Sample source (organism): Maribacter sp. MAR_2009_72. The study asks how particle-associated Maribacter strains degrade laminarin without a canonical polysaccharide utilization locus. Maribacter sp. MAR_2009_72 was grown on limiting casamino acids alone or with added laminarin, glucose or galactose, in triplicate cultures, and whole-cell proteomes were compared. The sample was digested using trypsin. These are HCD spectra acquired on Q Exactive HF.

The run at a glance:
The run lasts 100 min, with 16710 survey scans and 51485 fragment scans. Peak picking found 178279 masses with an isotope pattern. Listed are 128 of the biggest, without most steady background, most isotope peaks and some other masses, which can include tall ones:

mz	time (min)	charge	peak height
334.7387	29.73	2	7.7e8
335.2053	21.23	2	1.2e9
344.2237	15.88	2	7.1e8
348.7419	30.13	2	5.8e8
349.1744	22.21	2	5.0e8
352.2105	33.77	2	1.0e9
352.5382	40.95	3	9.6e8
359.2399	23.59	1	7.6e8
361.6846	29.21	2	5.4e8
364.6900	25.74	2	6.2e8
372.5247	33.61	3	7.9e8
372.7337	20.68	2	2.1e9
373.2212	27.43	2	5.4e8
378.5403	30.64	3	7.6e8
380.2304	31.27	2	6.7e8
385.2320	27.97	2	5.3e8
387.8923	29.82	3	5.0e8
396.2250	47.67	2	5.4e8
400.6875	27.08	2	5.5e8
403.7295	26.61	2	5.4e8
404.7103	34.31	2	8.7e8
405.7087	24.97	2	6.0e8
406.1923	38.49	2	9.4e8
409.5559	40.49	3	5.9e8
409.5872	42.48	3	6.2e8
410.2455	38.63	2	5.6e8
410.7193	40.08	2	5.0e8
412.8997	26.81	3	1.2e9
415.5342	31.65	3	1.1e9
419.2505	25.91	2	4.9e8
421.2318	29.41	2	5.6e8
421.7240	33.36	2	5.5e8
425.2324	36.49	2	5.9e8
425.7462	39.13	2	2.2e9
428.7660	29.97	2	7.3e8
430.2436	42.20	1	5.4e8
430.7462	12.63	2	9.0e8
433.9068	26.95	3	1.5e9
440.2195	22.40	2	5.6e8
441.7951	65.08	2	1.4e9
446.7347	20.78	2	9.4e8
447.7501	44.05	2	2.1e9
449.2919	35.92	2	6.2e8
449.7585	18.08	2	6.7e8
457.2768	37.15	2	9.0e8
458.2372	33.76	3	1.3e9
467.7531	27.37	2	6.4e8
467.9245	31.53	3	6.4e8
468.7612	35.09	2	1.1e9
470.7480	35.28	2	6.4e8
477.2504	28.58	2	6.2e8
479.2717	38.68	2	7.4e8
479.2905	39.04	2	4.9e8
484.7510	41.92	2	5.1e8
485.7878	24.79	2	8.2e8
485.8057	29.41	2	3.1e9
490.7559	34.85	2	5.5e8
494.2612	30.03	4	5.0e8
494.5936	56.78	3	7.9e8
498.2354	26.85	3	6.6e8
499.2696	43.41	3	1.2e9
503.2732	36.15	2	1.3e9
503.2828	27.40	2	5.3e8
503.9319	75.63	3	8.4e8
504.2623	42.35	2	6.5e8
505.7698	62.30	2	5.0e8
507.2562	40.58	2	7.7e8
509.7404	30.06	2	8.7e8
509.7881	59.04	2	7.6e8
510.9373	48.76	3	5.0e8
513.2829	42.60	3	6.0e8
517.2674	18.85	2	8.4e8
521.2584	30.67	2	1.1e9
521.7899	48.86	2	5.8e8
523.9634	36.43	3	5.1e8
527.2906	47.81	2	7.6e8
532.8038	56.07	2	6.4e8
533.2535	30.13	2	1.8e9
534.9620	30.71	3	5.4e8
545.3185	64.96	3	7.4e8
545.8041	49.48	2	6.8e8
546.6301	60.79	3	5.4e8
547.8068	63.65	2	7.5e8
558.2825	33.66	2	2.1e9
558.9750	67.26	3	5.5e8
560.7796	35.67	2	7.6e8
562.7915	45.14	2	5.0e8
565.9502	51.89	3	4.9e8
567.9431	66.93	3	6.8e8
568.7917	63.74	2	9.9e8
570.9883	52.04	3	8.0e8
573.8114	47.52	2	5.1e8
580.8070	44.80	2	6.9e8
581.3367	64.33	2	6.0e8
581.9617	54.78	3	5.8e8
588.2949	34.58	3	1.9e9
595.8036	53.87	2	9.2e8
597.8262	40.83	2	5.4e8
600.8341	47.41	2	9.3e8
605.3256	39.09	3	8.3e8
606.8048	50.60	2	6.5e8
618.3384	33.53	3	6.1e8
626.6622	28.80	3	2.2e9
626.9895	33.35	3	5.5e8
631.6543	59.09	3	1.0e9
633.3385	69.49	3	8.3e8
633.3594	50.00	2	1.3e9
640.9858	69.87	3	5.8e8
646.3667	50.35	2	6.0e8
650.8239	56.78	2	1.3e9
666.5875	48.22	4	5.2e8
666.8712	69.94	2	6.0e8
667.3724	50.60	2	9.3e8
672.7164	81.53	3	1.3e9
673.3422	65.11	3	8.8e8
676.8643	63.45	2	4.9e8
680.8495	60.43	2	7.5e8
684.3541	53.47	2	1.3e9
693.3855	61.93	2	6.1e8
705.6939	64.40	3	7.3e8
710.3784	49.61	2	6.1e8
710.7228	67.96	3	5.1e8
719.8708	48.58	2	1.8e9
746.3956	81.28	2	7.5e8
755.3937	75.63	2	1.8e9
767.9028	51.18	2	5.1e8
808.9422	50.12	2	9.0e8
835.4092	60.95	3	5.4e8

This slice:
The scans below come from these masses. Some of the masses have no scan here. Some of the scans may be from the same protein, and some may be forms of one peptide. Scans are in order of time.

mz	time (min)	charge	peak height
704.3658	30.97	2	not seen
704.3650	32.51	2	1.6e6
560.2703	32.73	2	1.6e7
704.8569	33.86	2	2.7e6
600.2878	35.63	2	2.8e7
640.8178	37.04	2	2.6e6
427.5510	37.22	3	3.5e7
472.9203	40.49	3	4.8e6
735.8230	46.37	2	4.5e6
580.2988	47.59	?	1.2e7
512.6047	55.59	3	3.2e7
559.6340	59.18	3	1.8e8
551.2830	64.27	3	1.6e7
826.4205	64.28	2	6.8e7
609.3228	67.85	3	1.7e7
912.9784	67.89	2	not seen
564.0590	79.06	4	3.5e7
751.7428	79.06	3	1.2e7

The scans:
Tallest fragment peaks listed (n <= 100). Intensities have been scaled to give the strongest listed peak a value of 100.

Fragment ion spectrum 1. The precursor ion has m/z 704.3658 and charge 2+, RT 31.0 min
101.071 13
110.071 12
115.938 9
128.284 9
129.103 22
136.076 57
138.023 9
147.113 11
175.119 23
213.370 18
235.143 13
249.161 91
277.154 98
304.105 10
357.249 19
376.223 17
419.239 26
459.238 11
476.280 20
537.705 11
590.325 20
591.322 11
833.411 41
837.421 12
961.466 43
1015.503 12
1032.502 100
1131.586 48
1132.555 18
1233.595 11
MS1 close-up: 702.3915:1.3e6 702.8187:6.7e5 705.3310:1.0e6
Fragment annotation:
mz,ion
175.119,y1+ +R
476.280,y4+ +STL
590.325,y5+ +N
833.411,y7+ +QD
961.466,y8+ +Q
1032.502,y9+ +A
1131.586,y10+ +V
277.154,b2+ +IY
376.223,b3+ +V
1233.595,b11+
249.161,a2+
101.071,imm. Q
136.076,imm. Y
Assignment: IYVAQQDNSTLR (confidence 99%)

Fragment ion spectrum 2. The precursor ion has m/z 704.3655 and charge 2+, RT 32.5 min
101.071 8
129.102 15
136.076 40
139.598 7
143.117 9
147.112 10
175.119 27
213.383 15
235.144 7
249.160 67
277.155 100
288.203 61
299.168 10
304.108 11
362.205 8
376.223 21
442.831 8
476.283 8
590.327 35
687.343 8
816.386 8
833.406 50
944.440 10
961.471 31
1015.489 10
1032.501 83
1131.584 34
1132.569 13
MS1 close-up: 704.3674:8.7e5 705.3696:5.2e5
Same precursor as scan 1, but 2 min later. The peaks in common include scan 1's b3+, y1+, y4+, y5+, y7+, y8+, y9+ and y10+.
Fragment annotation:
mz,ion
175.119,y1+ +R
288.203,y2+ +L
476.283,y4+ +ST
590.327,y5+ +N
833.406,y7+ +QD
961.471,y8+ +Q
1032.501,y9+ +A
1131.584,y10+ +V
277.155,b2+ +IY
376.223,b3+ +V
687.343,y6-H2O+
816.386,y7-NH3+
944.440,y8-NH3+
1015.489,y9-NH3+
249.160,a2+
101.071,imm. Q
136.076,imm. Y
Assignment: IYVAQQDNSTLR (confidence 99%)

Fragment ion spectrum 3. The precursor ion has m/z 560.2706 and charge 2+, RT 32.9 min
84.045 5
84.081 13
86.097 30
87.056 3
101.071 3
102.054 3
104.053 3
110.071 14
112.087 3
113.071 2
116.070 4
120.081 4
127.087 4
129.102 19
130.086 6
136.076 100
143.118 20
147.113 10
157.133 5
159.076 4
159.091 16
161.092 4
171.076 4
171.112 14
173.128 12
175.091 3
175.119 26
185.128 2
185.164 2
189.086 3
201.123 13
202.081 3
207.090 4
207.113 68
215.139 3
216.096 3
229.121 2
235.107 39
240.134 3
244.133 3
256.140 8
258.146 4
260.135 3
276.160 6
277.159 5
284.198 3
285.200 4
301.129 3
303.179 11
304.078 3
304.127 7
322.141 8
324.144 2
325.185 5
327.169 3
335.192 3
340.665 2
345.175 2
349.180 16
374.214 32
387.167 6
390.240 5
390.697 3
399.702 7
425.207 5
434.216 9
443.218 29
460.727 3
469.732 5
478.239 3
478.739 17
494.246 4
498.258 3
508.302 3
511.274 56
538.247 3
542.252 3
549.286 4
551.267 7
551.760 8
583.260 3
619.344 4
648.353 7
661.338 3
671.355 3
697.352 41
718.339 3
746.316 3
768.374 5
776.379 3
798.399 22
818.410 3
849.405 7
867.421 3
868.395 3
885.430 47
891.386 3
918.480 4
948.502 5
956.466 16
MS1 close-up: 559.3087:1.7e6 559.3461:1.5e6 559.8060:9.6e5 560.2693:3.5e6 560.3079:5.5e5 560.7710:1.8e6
Fragment annotation:
mz,ion
175.119,y1+ +R
303.179,y2+ +Q
374.214,y3+ +A
511.274,y4+ +H
256.140,y4++
697.352,y5+ +W
349.180,y5++
798.399,y6+ +T
399.702,y6++
885.430,y7+ +S
443.218,y7++
956.466,y8+ +A
478.739,y8++
235.107,b2+ +YA
322.141,b3+ +S
494.246,y4-NH3+
340.665,y5-NH3++
390.697,y6-H2O++
867.421,y7-H2O+
434.216,y7-H2O++
469.732,y8-H2O++
304.127,b3-H2O+
207.113,a2+
551.267,precursor-H2O++
551.760,precursor-NH3++
159.076,internal-AS
161.092,internal-ST-CO
171.076,internal-ST-H2O
189.086,internal-ST
324.144,internal-WH
84.045,imm. Q-NH3
101.071,imm. Q
110.071,imm. H
112.087,imm. R-NH3
136.076,imm. Y
159.091,imm. W
Assignment: YASTWHAQR (confidence 99%)

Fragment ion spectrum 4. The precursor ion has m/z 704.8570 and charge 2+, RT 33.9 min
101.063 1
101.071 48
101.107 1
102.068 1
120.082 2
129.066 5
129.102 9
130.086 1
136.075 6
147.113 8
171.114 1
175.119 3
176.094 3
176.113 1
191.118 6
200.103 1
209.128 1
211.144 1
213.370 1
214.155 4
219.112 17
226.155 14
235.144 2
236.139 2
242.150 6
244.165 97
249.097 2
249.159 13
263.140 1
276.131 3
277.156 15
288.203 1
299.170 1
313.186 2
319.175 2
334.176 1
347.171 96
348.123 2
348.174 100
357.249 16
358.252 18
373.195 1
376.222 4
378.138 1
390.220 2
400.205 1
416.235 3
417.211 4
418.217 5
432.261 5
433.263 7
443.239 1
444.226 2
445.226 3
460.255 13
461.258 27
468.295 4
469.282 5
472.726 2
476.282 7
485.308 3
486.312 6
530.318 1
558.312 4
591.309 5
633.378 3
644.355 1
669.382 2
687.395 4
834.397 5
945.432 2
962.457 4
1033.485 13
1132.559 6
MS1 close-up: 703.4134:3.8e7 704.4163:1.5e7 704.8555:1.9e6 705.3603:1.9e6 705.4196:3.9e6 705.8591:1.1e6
Compared with scan 1, this peptide measures about 0.98 Da heavier. The peaks in common include that scan's b2+, b3+, y1+ and y4+. Moved by the same mass: that scan's y5+ to 591.309, y7+ to 834.397, y8+ to 962.457, y9+ to 1033.485, y10+ to 1132.559.
Fragment annotation:
mz,ion
175.119,y1+ +R
288.203,y2+ +L
476.282,y4+ +ST
591.309,y5+ +N(+0.98)
834.397,y7+ +QD
962.457,y8+ +Q
1033.485,y9+ +A
1132.559,y10+ +V
277.156,b2+ +IY
376.222,b3+ +V
945.432,y8-NH3+
472.726,y8-H2O++
249.159,a2+
101.071,imm. Q
136.075,imm. Y
Assignment: IYVAQQDN(+0.98)STLR (confidence 90%)

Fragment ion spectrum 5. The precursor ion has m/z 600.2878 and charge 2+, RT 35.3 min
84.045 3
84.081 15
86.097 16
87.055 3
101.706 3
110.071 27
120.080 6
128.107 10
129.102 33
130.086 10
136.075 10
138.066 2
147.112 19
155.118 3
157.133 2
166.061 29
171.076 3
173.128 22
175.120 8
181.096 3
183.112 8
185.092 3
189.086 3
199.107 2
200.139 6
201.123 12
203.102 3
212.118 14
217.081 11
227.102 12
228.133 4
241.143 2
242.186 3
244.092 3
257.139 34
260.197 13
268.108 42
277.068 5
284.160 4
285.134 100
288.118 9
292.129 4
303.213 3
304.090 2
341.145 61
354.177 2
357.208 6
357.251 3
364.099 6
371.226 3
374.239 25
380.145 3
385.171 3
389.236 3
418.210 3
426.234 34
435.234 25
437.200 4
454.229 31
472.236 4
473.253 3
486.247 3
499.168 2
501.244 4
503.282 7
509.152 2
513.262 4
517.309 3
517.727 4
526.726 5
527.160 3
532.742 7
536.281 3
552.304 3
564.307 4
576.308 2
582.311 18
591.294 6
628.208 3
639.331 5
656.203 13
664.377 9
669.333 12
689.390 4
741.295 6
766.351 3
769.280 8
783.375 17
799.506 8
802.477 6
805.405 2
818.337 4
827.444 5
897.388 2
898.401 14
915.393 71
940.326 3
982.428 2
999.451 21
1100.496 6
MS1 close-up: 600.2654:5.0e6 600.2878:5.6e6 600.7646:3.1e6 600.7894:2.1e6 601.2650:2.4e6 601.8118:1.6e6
Fragment annotation:
mz,ion
175.120,y1+ +R
435.234,y3+ +PY
669.333,y5+ +SF
783.375,y6+ +N
898.401,y7+ +D
999.451,y8+ +T
1100.496,y9+ +T
201.123,b2+ +VT
418.210,y3-NH3+
766.351,y6-NH3+
982.428,y8-NH3+
183.112,b2-H2O+
284.160,b3-H2O+
173.128,a2+
87.055,imm. N
120.080,imm. F
136.075,imm. Y
Assignment: VTTDNSFPYR (confidence 99%)

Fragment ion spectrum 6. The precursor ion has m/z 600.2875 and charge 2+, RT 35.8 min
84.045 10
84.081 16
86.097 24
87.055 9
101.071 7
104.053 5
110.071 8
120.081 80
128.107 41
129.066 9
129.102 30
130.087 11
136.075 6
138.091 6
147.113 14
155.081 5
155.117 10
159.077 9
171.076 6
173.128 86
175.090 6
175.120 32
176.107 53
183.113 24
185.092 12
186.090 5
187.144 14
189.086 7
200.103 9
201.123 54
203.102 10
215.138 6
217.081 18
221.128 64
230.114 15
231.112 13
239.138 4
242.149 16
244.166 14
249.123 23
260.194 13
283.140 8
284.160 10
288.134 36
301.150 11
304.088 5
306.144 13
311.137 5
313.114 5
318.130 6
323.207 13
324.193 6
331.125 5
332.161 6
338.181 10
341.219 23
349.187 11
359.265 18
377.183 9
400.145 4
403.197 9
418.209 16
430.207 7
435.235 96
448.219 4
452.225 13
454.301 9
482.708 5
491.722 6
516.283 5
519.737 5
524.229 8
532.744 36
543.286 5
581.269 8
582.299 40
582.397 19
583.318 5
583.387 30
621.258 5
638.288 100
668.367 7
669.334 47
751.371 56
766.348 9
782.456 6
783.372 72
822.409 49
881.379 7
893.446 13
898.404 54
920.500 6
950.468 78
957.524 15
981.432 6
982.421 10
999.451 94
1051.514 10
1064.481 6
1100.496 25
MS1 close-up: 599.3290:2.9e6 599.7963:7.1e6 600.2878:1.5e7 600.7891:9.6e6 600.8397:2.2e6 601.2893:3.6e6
Same precursor as scan 5. Recurring here: scan 5's b2+, y1+, y3+, y5+, y6+, y7+, y8+ and y9+.
Fragment annotation:
mz,ion
175.120,y1+ +R
338.181,y2+ +Y
435.235,y3+ +P
582.299,y4+ +F
669.334,y5+ +S
783.372,y6+ +N
898.404,y7+ +D
999.451,y8+ +T
1100.496,y9+ +T
201.123,b2+ +VT
418.209,y3-NH3+
766.348,y6-NH3+
881.379,y7-NH3+
981.432,y8-H2O+
982.421,y8-NH3+
183.113,b2-H2O+
284.160,b3-H2O+
173.128,a2+
313.114,internal-TDN-H2O
318.130,internal-TTD
331.125,internal-TDN
332.161,internal-SFP
87.055,imm. N
120.081,imm. F
136.075,imm. Y
Assignment: VTTDNSFPYR (confidence 99%)

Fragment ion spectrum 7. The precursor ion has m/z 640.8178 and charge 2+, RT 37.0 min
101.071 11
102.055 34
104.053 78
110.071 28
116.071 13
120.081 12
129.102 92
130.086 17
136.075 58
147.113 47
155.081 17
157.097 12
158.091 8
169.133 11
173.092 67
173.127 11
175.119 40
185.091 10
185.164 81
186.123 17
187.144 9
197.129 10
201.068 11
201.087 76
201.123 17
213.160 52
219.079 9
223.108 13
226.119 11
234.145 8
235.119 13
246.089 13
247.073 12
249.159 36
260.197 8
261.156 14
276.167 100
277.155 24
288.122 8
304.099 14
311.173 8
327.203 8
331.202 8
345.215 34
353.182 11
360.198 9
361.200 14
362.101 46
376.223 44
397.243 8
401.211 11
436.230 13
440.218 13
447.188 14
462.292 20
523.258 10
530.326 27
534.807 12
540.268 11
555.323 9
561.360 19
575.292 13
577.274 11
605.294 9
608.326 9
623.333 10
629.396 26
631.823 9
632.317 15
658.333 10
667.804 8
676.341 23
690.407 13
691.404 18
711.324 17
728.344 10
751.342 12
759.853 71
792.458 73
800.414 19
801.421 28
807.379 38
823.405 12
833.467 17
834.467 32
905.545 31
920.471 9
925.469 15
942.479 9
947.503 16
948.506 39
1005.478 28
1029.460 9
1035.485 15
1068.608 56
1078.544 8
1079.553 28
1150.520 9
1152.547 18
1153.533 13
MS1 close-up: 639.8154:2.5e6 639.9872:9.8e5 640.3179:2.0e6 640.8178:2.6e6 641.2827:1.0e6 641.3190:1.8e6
Fragment annotation:
mz,ion
175.119,y1+ +R
276.167,y2+ +T
577.274,y4+ +WD
676.341,y5+ +V
823.405,y6+ +F
1152.547,y10+
186.123,b2+ +KG
605.294,b6+
1005.478,b9+ +VWD
158.091,y1-NH3+
658.333,y5-H2O+
226.119,b3-NH3+
440.218,b5-H2O+
631.823,precursor-H2O++
632.317,precursor-NH3++
120.081,imm. F
Assignment: KGGNTFVWDTR (confidence 90%)
Likely also present: VIYIYVGKPTK/2 at m/z 640.88, with y1+ 147.113, b2+ 213.160, y3+ 345.215, b3+ 376.223, y5+ 530.326, y6+ 629.396, y7+ 792.458, y8+ 905.545, y9+ 1068.608

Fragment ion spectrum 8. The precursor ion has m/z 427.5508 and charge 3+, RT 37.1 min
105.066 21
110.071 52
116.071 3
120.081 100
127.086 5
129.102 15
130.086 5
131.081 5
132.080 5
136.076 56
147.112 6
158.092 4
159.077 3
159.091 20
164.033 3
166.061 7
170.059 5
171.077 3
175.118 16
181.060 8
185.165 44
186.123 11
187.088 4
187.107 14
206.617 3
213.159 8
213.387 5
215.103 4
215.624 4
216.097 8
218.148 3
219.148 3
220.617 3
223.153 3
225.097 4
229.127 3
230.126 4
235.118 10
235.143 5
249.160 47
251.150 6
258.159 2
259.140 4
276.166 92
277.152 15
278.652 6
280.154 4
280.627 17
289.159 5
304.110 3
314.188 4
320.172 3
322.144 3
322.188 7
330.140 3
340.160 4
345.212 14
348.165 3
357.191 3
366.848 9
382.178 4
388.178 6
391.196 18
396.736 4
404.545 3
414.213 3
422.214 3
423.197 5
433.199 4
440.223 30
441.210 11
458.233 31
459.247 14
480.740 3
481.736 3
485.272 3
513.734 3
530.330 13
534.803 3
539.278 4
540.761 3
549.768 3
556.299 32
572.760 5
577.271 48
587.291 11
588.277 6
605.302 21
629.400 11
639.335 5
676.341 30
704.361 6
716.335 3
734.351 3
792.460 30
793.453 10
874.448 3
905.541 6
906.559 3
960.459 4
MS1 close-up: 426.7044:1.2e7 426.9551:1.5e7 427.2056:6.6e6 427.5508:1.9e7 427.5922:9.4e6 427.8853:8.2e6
The same neutral mass as scan 7, at another charge and at about the same time. The peaks in common include scan 7's b2+, b6+, y1+, y2+, y4+ and y5+.
Fragment annotation:
mz,ion
175.118,y1+ +R
276.166,y2+ +T
391.196,y3+ +D
577.271,y4+ +W
676.341,y5+ +V
186.123,b2+ +KG
357.191,b4+ +GN
458.233,b5+ +T
605.302,b6+ +F
704.361,b7+ +V
158.092,y1-NH3+
258.159,y2-H2O+
259.140,y2-NH3+
280.627,y4-NH3++
340.160,b4-NH3+
440.223,b5-H2O+
441.210,b5-NH3+
220.617,b5-H2O++
587.291,b6-H2O+
588.277,b6-NH3+
216.097,internal-NT
330.140,internal-GGNT
120.081,imm. F
159.091,imm. W
Assignment: KGGNTFVWDTR (confidence 99%)
Likely also present: VIYIYVGKPTK/3 at m/z 427.59, with y1+ 147.112, b2+ 213.159, y3+ 345.212, y5+ 530.330, y6+ 629.400, y7+ 792.460, y8+ 905.541

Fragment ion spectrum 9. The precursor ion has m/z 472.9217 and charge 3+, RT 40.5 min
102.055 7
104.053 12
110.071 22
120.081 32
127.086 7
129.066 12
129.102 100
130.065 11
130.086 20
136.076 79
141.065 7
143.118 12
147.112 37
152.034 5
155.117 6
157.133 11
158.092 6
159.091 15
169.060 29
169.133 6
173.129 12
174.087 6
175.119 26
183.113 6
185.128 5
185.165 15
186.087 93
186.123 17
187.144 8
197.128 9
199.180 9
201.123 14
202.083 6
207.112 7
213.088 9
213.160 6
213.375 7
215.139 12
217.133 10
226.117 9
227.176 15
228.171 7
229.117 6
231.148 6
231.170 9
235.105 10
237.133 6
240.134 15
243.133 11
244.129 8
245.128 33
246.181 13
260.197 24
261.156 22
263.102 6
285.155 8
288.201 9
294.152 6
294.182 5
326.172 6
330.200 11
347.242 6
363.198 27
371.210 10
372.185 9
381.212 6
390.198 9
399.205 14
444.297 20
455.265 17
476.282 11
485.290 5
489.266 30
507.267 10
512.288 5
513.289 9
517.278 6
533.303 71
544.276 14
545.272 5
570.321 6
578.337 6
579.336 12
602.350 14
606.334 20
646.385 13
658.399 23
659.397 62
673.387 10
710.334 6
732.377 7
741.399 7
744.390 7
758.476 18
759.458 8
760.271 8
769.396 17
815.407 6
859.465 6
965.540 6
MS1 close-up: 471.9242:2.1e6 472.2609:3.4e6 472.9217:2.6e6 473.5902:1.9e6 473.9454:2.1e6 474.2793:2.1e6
Fragment annotation:
mz,ion
147.112,y1+ +K
261.156,y2+ +N
390.198,y3+ +E
489.266,y4+ +V
602.350,y5+ +I
673.387,y6+ +A
859.465,y7+ +W
202.083,b2+ +NS
815.407,b7+
129.102,y1-H2O+
130.086,y1-NH3+
244.129,y2-NH3+
372.185,y3-H2O+
174.087,a2+
102.055,imm. E
159.091,imm. W
Assignment: NSEKVWAIVENK (confidence 90%)

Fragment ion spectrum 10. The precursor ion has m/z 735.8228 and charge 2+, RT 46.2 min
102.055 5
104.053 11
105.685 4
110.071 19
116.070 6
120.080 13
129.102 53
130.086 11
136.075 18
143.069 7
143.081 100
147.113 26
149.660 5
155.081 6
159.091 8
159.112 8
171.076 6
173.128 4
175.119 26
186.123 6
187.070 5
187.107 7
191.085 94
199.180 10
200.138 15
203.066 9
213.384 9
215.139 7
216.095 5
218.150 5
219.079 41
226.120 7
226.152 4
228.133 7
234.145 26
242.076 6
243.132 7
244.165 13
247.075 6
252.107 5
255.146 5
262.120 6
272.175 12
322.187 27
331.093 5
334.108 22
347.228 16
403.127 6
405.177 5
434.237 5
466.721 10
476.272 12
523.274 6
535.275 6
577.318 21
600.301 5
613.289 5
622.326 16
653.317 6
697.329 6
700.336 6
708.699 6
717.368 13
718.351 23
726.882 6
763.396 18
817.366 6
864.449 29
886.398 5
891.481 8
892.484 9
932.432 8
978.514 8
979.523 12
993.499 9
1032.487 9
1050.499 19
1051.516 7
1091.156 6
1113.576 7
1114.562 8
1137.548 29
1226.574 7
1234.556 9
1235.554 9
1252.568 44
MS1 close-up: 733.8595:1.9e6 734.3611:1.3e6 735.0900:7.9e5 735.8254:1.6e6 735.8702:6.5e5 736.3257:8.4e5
Fragment annotation:
mz,ion
147.113,y1+ +K
234.145,y2+ +S
347.228,y3+ +I
476.272,y4+ +E
577.318,y5+ +T
763.396,y6+ +W
864.449,y7+ +T
993.499,y8+ +E
1050.499,y9+ +G
1137.548,y10+ +S
1252.568,y11+ +D
219.079,b2+ +SM
334.108,b3+ +D
129.102,y1-H2O+
130.086,y1-NH3+
1032.487,y9-H2O+
1234.556,y11-H2O+
1235.554,y11-NH3+
403.127,b4-H2O+
191.085,a2+
187.070,internal-GE
203.066,internal-DS
215.139,internal-EI-CO
243.132,internal-EI
247.075,internal-MD
102.055,imm. E
104.053,imm. M
159.091,imm. W
Assignment: SMDSGETWTEISK (confidence 99%)

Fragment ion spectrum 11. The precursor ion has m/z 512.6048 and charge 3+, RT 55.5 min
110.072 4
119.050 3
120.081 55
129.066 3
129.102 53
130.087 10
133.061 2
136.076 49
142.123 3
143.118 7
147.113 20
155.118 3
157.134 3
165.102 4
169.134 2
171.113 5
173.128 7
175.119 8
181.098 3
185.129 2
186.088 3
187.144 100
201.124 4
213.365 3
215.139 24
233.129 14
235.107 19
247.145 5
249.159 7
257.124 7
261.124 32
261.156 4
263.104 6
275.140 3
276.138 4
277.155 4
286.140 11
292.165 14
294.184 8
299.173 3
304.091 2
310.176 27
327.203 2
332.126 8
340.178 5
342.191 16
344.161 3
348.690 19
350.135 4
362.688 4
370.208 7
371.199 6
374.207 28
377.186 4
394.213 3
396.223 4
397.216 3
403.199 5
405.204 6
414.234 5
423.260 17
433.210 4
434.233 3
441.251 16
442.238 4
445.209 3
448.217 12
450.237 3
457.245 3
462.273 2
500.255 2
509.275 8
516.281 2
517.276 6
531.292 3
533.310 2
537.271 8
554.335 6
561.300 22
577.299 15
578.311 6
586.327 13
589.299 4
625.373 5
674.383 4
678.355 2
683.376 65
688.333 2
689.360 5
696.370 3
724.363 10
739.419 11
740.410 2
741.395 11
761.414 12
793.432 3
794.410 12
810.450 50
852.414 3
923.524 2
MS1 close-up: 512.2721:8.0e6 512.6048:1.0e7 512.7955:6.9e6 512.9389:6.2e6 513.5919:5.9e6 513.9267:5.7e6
Fragment annotation:
mz,ion
147.113,y1+ +K
310.176,y2+ +Y
423.260,y3+ +L
586.327,y4+ +Y
683.376,y5+ +P
342.191,y5++
537.271,y8++ +DFQ
292.165,b2+ +YK
462.273,b4+ +LG
577.299,b5+ +D
724.363,b6+ +F
362.688,b6++
129.102,y1-H2O+
130.087,y1-NH3+
794.410,y6-NH3+
275.140,b2-NH3+
696.370,a6+
286.140,internal-LGD
374.207,internal-PYL
414.234,internal-KLGD
433.210,internal-LGDF
120.081,imm. F
136.076,imm. Y
Assignment: YKLGDFQPYLYK isolated at M+1 (confidence 99%)

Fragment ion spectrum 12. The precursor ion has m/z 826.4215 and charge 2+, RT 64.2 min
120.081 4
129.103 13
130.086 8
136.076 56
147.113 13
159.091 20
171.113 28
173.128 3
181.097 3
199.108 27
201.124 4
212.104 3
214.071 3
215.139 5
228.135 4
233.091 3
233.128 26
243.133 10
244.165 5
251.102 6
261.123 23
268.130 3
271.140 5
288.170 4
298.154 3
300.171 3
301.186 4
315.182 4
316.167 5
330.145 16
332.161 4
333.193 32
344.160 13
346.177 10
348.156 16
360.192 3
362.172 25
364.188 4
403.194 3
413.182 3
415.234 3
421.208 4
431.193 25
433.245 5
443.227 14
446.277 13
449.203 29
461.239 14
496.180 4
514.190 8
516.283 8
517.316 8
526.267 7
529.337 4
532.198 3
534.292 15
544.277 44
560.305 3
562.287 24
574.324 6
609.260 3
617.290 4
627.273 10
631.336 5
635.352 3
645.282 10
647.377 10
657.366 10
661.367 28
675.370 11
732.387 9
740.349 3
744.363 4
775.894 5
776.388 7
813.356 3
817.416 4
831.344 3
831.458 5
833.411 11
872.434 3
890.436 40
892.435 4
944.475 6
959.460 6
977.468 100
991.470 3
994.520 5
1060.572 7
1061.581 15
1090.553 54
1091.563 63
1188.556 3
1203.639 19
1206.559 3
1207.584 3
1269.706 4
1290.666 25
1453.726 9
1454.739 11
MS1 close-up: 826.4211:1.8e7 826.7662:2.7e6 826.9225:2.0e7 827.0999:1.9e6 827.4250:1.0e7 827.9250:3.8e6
Fragment annotation:
mz,ion
147.113,y1+ +K
333.193,y2+ +W
446.277,y3+ +L
517.316,y4+ +A
661.367,y6+ +GS
776.388,y7+ +D
833.411,y8+ +G
890.436,y9+ +G
977.468,y10+ +S
1090.553,y11+ +I
1203.639,y12+ +L
1290.666,y13+ +S
1453.726,y14+ +Y
775.894,y15++ +P
199.108,b2+ +TP
362.172,b3+ +Y
449.203,b4+ +S
562.287,b5+ +L
675.370,b6+ +I
991.470,b10+
1206.559,b13+ +GSA
129.103,y1-H2O+
130.086,y1-NH3+
315.182,y2-H2O+
316.167,y2-NH3+
872.434,y9-H2O+
959.460,y10-H2O+
181.097,b2-H2O+
344.160,b3-H2O+
431.193,b4-H2O+
544.277,b5-H2O+
657.366,b6-H2O+
1188.556,b13-H2O+
171.113,a2+
421.208,a4+
534.292,a5+
647.377,a6+
817.416,precursor-H2O++
173.128,internal-SL-CO
201.124,internal-SL
233.091,internal-YS-H2O
233.128,internal-PY-CO
251.102,internal-YS
261.123,internal-PY
300.171,internal-LW
330.145,internal-PYS-H2O
346.177,internal-YSL-H2O
348.156,internal-PYS
364.188,internal-YSL
461.239,internal-PYSL
574.324,internal-PYSLI
136.076,imm. Y
159.091,imm. W
1091.563,y11+ isotope
1454.739,y14+ isotope
Assignment: TPYSLISGGDGSALWK (confidence 99%)
Likely also present: IELSSSAQTEINLPYVTATASGPK/3 at m/z 826.43, with b2+ 243.133, y2+ 244.165, y3+ 301.186, y6+ 560.305, y8+ 732.387, y9+ 831.458, y10+ 994.520

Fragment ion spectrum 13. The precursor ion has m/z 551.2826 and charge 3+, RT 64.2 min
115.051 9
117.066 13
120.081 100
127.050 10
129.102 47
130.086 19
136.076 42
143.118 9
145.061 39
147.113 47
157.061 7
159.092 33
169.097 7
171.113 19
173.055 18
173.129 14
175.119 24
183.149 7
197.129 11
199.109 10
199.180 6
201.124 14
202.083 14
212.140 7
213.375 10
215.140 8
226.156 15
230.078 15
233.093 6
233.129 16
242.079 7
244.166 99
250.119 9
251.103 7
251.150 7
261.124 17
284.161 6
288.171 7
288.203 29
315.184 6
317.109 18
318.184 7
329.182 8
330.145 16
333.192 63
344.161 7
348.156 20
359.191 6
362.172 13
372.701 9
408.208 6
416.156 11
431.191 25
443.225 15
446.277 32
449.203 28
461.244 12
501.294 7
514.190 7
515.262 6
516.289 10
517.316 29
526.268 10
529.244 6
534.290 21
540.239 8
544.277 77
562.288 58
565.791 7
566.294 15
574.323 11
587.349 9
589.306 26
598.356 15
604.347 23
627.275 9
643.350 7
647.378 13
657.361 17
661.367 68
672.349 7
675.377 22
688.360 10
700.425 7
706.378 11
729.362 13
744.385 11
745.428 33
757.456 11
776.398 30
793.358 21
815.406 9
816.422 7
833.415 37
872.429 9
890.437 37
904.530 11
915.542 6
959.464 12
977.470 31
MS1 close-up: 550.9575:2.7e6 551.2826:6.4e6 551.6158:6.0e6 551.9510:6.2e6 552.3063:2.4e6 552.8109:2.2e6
The same neutral mass as scan 12, at another charge and at about the same time. Shared peaks include scan 12's y2+, y3+, y4+, y6+, y7+, y8+, y9+ and y10+.
Fragment annotation:
mz,ion
147.113,y1+ +K
333.192,y2+ +W
446.277,y3+ +L
517.316,y4+ +A
604.347,y5+ +S
661.367,y6+ +G
776.398,y7+ +D
833.415,y8+ +G
890.437,y9+ +G
977.470,y10+ +S
199.109,b2+ +TP
362.172,b3+ +Y
449.203,b4+ +S
562.288,b5+ +L
675.377,b6+ +I
129.102,y1-H2O+
130.086,y1-NH3+
315.184,y2-H2O+
643.350,y6-H2O+
815.406,y8-H2O+
408.208,y8-H2O++
872.429,y9-H2O+
959.464,y10-H2O+
344.161,b3-H2O+
431.191,b4-H2O+
544.277,b5-H2O+
657.361,b6-H2O+
171.113,a2+
534.290,a5+
647.378,a6+
115.051,internal-GG
117.066,internal-SG-CO
127.050,internal-SG-H2O
145.061,internal-SG
173.055,internal-GD
173.129,internal-SL-CO
201.124,internal-SL
202.083,internal-SGG
230.078,internal-GGD
233.093,internal-YS-H2O
233.129,internal-PY-CO
251.103,internal-YS
261.124,internal-PY
317.109,internal-SGGD
329.182,internal-GSAL
330.145,internal-PYS-H2O
348.156,internal-PYS
574.323,internal-PYSLI
136.076,imm. Y
159.092,imm. W
Assignment: TPYSLISGGDGSALWK (confidence 99%)

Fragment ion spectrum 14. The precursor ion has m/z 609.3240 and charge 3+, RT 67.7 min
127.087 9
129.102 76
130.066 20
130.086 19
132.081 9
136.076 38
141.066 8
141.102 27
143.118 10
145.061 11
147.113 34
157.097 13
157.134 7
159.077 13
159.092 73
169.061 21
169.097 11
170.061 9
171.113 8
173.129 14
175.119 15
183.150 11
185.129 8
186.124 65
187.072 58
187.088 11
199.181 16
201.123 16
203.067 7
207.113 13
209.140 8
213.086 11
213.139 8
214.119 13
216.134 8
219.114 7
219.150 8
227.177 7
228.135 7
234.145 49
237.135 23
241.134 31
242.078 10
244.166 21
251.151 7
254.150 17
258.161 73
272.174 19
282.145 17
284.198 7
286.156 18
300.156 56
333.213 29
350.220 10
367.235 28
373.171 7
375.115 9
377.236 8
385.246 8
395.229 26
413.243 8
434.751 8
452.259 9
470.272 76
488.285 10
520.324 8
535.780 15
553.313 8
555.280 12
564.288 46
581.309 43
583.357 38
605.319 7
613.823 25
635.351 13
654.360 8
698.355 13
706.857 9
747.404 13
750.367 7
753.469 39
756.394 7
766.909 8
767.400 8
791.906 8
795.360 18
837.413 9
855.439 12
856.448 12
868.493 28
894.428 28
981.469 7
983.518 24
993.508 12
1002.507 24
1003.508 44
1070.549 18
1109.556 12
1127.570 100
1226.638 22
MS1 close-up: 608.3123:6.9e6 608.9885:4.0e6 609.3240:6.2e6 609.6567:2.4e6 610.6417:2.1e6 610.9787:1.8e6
Fragment annotation:
mz,ion
147.113,y1+ +K
234.145,y2+ +S
333.213,y3+ +V
470.272,y4+ +H
583.357,y5+ +I
753.469,y7+ +GL
377.236,y7++
868.493,y8+ +D
434.751,y8++
983.518,y9+ +D
1070.549,y10+ +S
535.780,y10++
1127.570,y11+ +G
564.288,y11++
1226.638,y12+ +V
613.823,y12++
706.857,y13++ +W
187.072,b2+ +EG
300.156,b3+ +L
413.243,b4+ +L
129.102,y1-H2O+
130.086,y1-NH3+
216.134,y2-H2O+
452.259,y4-H2O+
1109.556,y11-H2O+
555.280,y11-H2O++
698.355,y13-NH3++
169.061,b2-H2O+
282.145,b3-H2O+
395.229,b4-H2O+
581.309,b5-H2O+
159.077,a2+
385.246,a4+
143.118,internal-GL-CO
145.061,internal-GS
157.097,internal-VG
171.113,internal-GL
199.181,internal-LL-CO
203.067,internal-SD
209.140,internal-HV-CO
227.177,internal-LL
237.135,internal-HV
251.151,internal-IH
258.161,internal-WV-CO
284.198,internal-GLL
286.156,internal-WV
350.220,internal-IHV
375.115,internal-GSDD
159.092,imm. W
Assignment: EGLLWVGSDDGLIHVSK isolated at M+1 (confidence 99%)

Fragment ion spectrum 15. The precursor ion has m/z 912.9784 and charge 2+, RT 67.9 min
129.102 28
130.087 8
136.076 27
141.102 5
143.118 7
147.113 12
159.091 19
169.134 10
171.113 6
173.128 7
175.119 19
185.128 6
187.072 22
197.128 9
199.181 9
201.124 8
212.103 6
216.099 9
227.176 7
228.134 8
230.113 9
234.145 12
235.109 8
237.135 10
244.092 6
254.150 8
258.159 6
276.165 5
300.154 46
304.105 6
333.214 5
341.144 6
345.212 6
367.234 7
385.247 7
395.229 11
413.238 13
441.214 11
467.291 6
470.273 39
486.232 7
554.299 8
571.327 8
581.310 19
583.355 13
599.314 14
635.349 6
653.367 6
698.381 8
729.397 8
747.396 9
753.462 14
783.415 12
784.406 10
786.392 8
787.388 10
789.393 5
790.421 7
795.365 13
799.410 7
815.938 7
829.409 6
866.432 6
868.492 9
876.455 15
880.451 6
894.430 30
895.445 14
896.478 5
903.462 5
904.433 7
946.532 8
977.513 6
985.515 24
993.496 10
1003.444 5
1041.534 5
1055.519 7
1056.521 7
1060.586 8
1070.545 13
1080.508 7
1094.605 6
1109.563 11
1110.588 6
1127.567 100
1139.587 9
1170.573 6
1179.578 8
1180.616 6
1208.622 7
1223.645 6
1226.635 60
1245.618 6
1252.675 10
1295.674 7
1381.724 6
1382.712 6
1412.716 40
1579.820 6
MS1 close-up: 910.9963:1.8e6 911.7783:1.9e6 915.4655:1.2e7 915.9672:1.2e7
Fragment annotation:
mz,ion
147.113,y1+ +K
234.145,y2+ +S
333.214,y3+ +V
470.273,y4+ +H
583.355,y5+ +I
753.462,y7+ +GL
868.492,y8+ +D
1070.545,y10+ +SD
1127.567,y11+ +G
1226.635,y12+ +V
1412.716,y13+ +W
187.072,b2+ +EG
300.154,b3+ +L
413.238,b4+ +L
599.314,b5+ +W
698.381,b6+ +V
129.102,y1-H2O+
130.087,y1-NH3+
1109.563,y11-H2O+
1208.622,y12-H2O+
395.229,b4-H2O+
581.310,b5-H2O+
385.247,a4+
571.327,a5+
143.118,internal-GL-CO
171.113,internal-GL
199.181,internal-LL-CO
227.176,internal-LL
237.135,internal-HV
159.091,imm. W
Assignment: EGLLWVGSDDGLIHVSK (confidence 99%)

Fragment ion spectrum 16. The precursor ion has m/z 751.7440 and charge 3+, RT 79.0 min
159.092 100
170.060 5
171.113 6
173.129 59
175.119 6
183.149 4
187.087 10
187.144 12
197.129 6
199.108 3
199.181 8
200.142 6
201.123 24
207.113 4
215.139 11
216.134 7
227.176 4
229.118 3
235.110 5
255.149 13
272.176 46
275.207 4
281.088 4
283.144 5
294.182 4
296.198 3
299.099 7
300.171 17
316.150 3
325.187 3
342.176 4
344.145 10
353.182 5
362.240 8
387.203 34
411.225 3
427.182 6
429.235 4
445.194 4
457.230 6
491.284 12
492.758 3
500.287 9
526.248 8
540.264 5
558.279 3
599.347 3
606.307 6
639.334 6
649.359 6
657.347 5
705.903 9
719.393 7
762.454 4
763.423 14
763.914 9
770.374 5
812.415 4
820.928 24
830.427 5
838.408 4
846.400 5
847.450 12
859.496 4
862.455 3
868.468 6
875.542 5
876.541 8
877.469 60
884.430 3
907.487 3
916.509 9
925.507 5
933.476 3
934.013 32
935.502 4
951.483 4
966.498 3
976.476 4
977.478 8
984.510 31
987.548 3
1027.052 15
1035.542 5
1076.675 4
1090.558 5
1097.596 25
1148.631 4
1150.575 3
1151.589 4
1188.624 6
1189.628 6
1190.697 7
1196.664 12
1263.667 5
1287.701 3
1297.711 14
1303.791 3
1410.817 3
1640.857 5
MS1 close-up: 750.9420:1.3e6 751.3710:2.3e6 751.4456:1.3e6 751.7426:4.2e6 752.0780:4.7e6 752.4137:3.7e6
Fragment annotation:
mz,ion
275.207,y2+ +KK
362.240,y3+ +S
491.284,y4+ +E
606.307,y5+ +D
719.393,y6+ +L
847.450,y7+ +Q
984.510,y8+ +H
492.758,y8++
1097.596,y9+ +L
1196.664,y10+ +V
1297.711,y11+ +T
649.359,y11++
705.903,y12++ +L
1640.857,y14+ +DD
820.928,y14++
877.469,y15++ +I
934.013,y16++ +I
1027.052,y17++ +W
201.123,b2+ +SL
387.203,b3+ +W
500.287,b4+ +I
830.427,y7-NH3+
966.498,y8-H2O+
812.415,y14-NH3++
868.468,y15-H2O++
925.507,y16-NH3++
173.129,a2+
187.144,internal-LT-CO
197.129,internal-LT-H2O
199.181,internal-II-CO
215.139,internal-LT
216.134,internal-SK
227.176,internal-II
229.118,internal-ID
272.176,internal-LW-CO
300.171,internal-LW
344.145,internal-IDD
429.235,internal-DLTV
445.194,internal-DDLT
457.230,internal-IIDD
159.092,imm. W
Assignment: SLWIIDDLTVLHQLDESKK (confidence 99%)

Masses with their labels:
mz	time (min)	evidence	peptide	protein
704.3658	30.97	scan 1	IYVAQQDNSTLR	Sortilin, neurotensin receptor 3 (A0ABY0UW89)
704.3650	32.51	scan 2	IYVAQQDNSTLR	Sortilin, neurotensin receptor 3 (A0ABY0UW89)
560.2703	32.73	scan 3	YASTWHAQR	Sortilin, neurotensin receptor 3 (A0ABY0UW89)
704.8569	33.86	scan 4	IYVAQQDN(+0.98)STLR	Sortilin, neurotensin receptor 3 (A0ABY0UW89)
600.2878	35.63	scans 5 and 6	VTTDNSFPYR	Sortilin, neurotensin receptor 3 (A0ABY0UW89)
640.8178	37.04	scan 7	KGGNTFVWDTR	Sortilin, neurotensin receptor 3 (A0ABY0UW89)
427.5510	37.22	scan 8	KGGNTFVWDTR	Sortilin, neurotensin receptor 3 (A0ABY0UW89)
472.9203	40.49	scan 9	NSEKVWAIVENK	Sortilin, neurotensin receptor 3 (A0ABY0UW89)
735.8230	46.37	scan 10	SMDSGETWTEISK	Sortilin, neurotensin receptor 3 (A0ABY0UW89)
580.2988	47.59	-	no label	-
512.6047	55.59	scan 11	YKLGDFQPYLYK isolated at M+1	Sortilin, neurotensin receptor 3 (A0ABY0UW89)
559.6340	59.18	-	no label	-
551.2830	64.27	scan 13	TPYSLISGGDGSALWK	Sortilin, neurotensin receptor 3 (A0ABY0UW89)
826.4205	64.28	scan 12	TPYSLISGGDGSALWK	Sortilin, neurotensin receptor 3 (A0ABY0UW89)
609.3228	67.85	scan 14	EGLLWVGSDDGLIHVSK isolated at M+1	Sortilin, neurotensin receptor 3 (A0ABY0UW89)
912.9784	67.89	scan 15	EGLLWVGSDDGLIHVSK	Sortilin, neurotensin receptor 3 (A0ABY0UW89)
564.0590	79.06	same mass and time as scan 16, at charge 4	SLWIIDDLTVLHQLDESKK	Sortilin, neurotensin receptor 3 (A0ABY0UW89)
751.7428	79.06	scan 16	SLWIIDDLTVLHQLDESKK	Sortilin, neurotensin receptor 3 (A0ABY0UW89)

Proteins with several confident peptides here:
- Scans 1, 2, 3, 4, 5, 6, 7, 8, 9, 10, 11, 12, 13, 14, 15 and 16: 10 peptides of Sortilin, neurotensin receptor 3 (SAMN05192545_3238, A0ABY0UW89, Maribacter dokdonensis). These scans cover residues 221-258, 278-289, 405-426, 581-597, 637-648, 730-748 and 835-845 of its 1054 residues.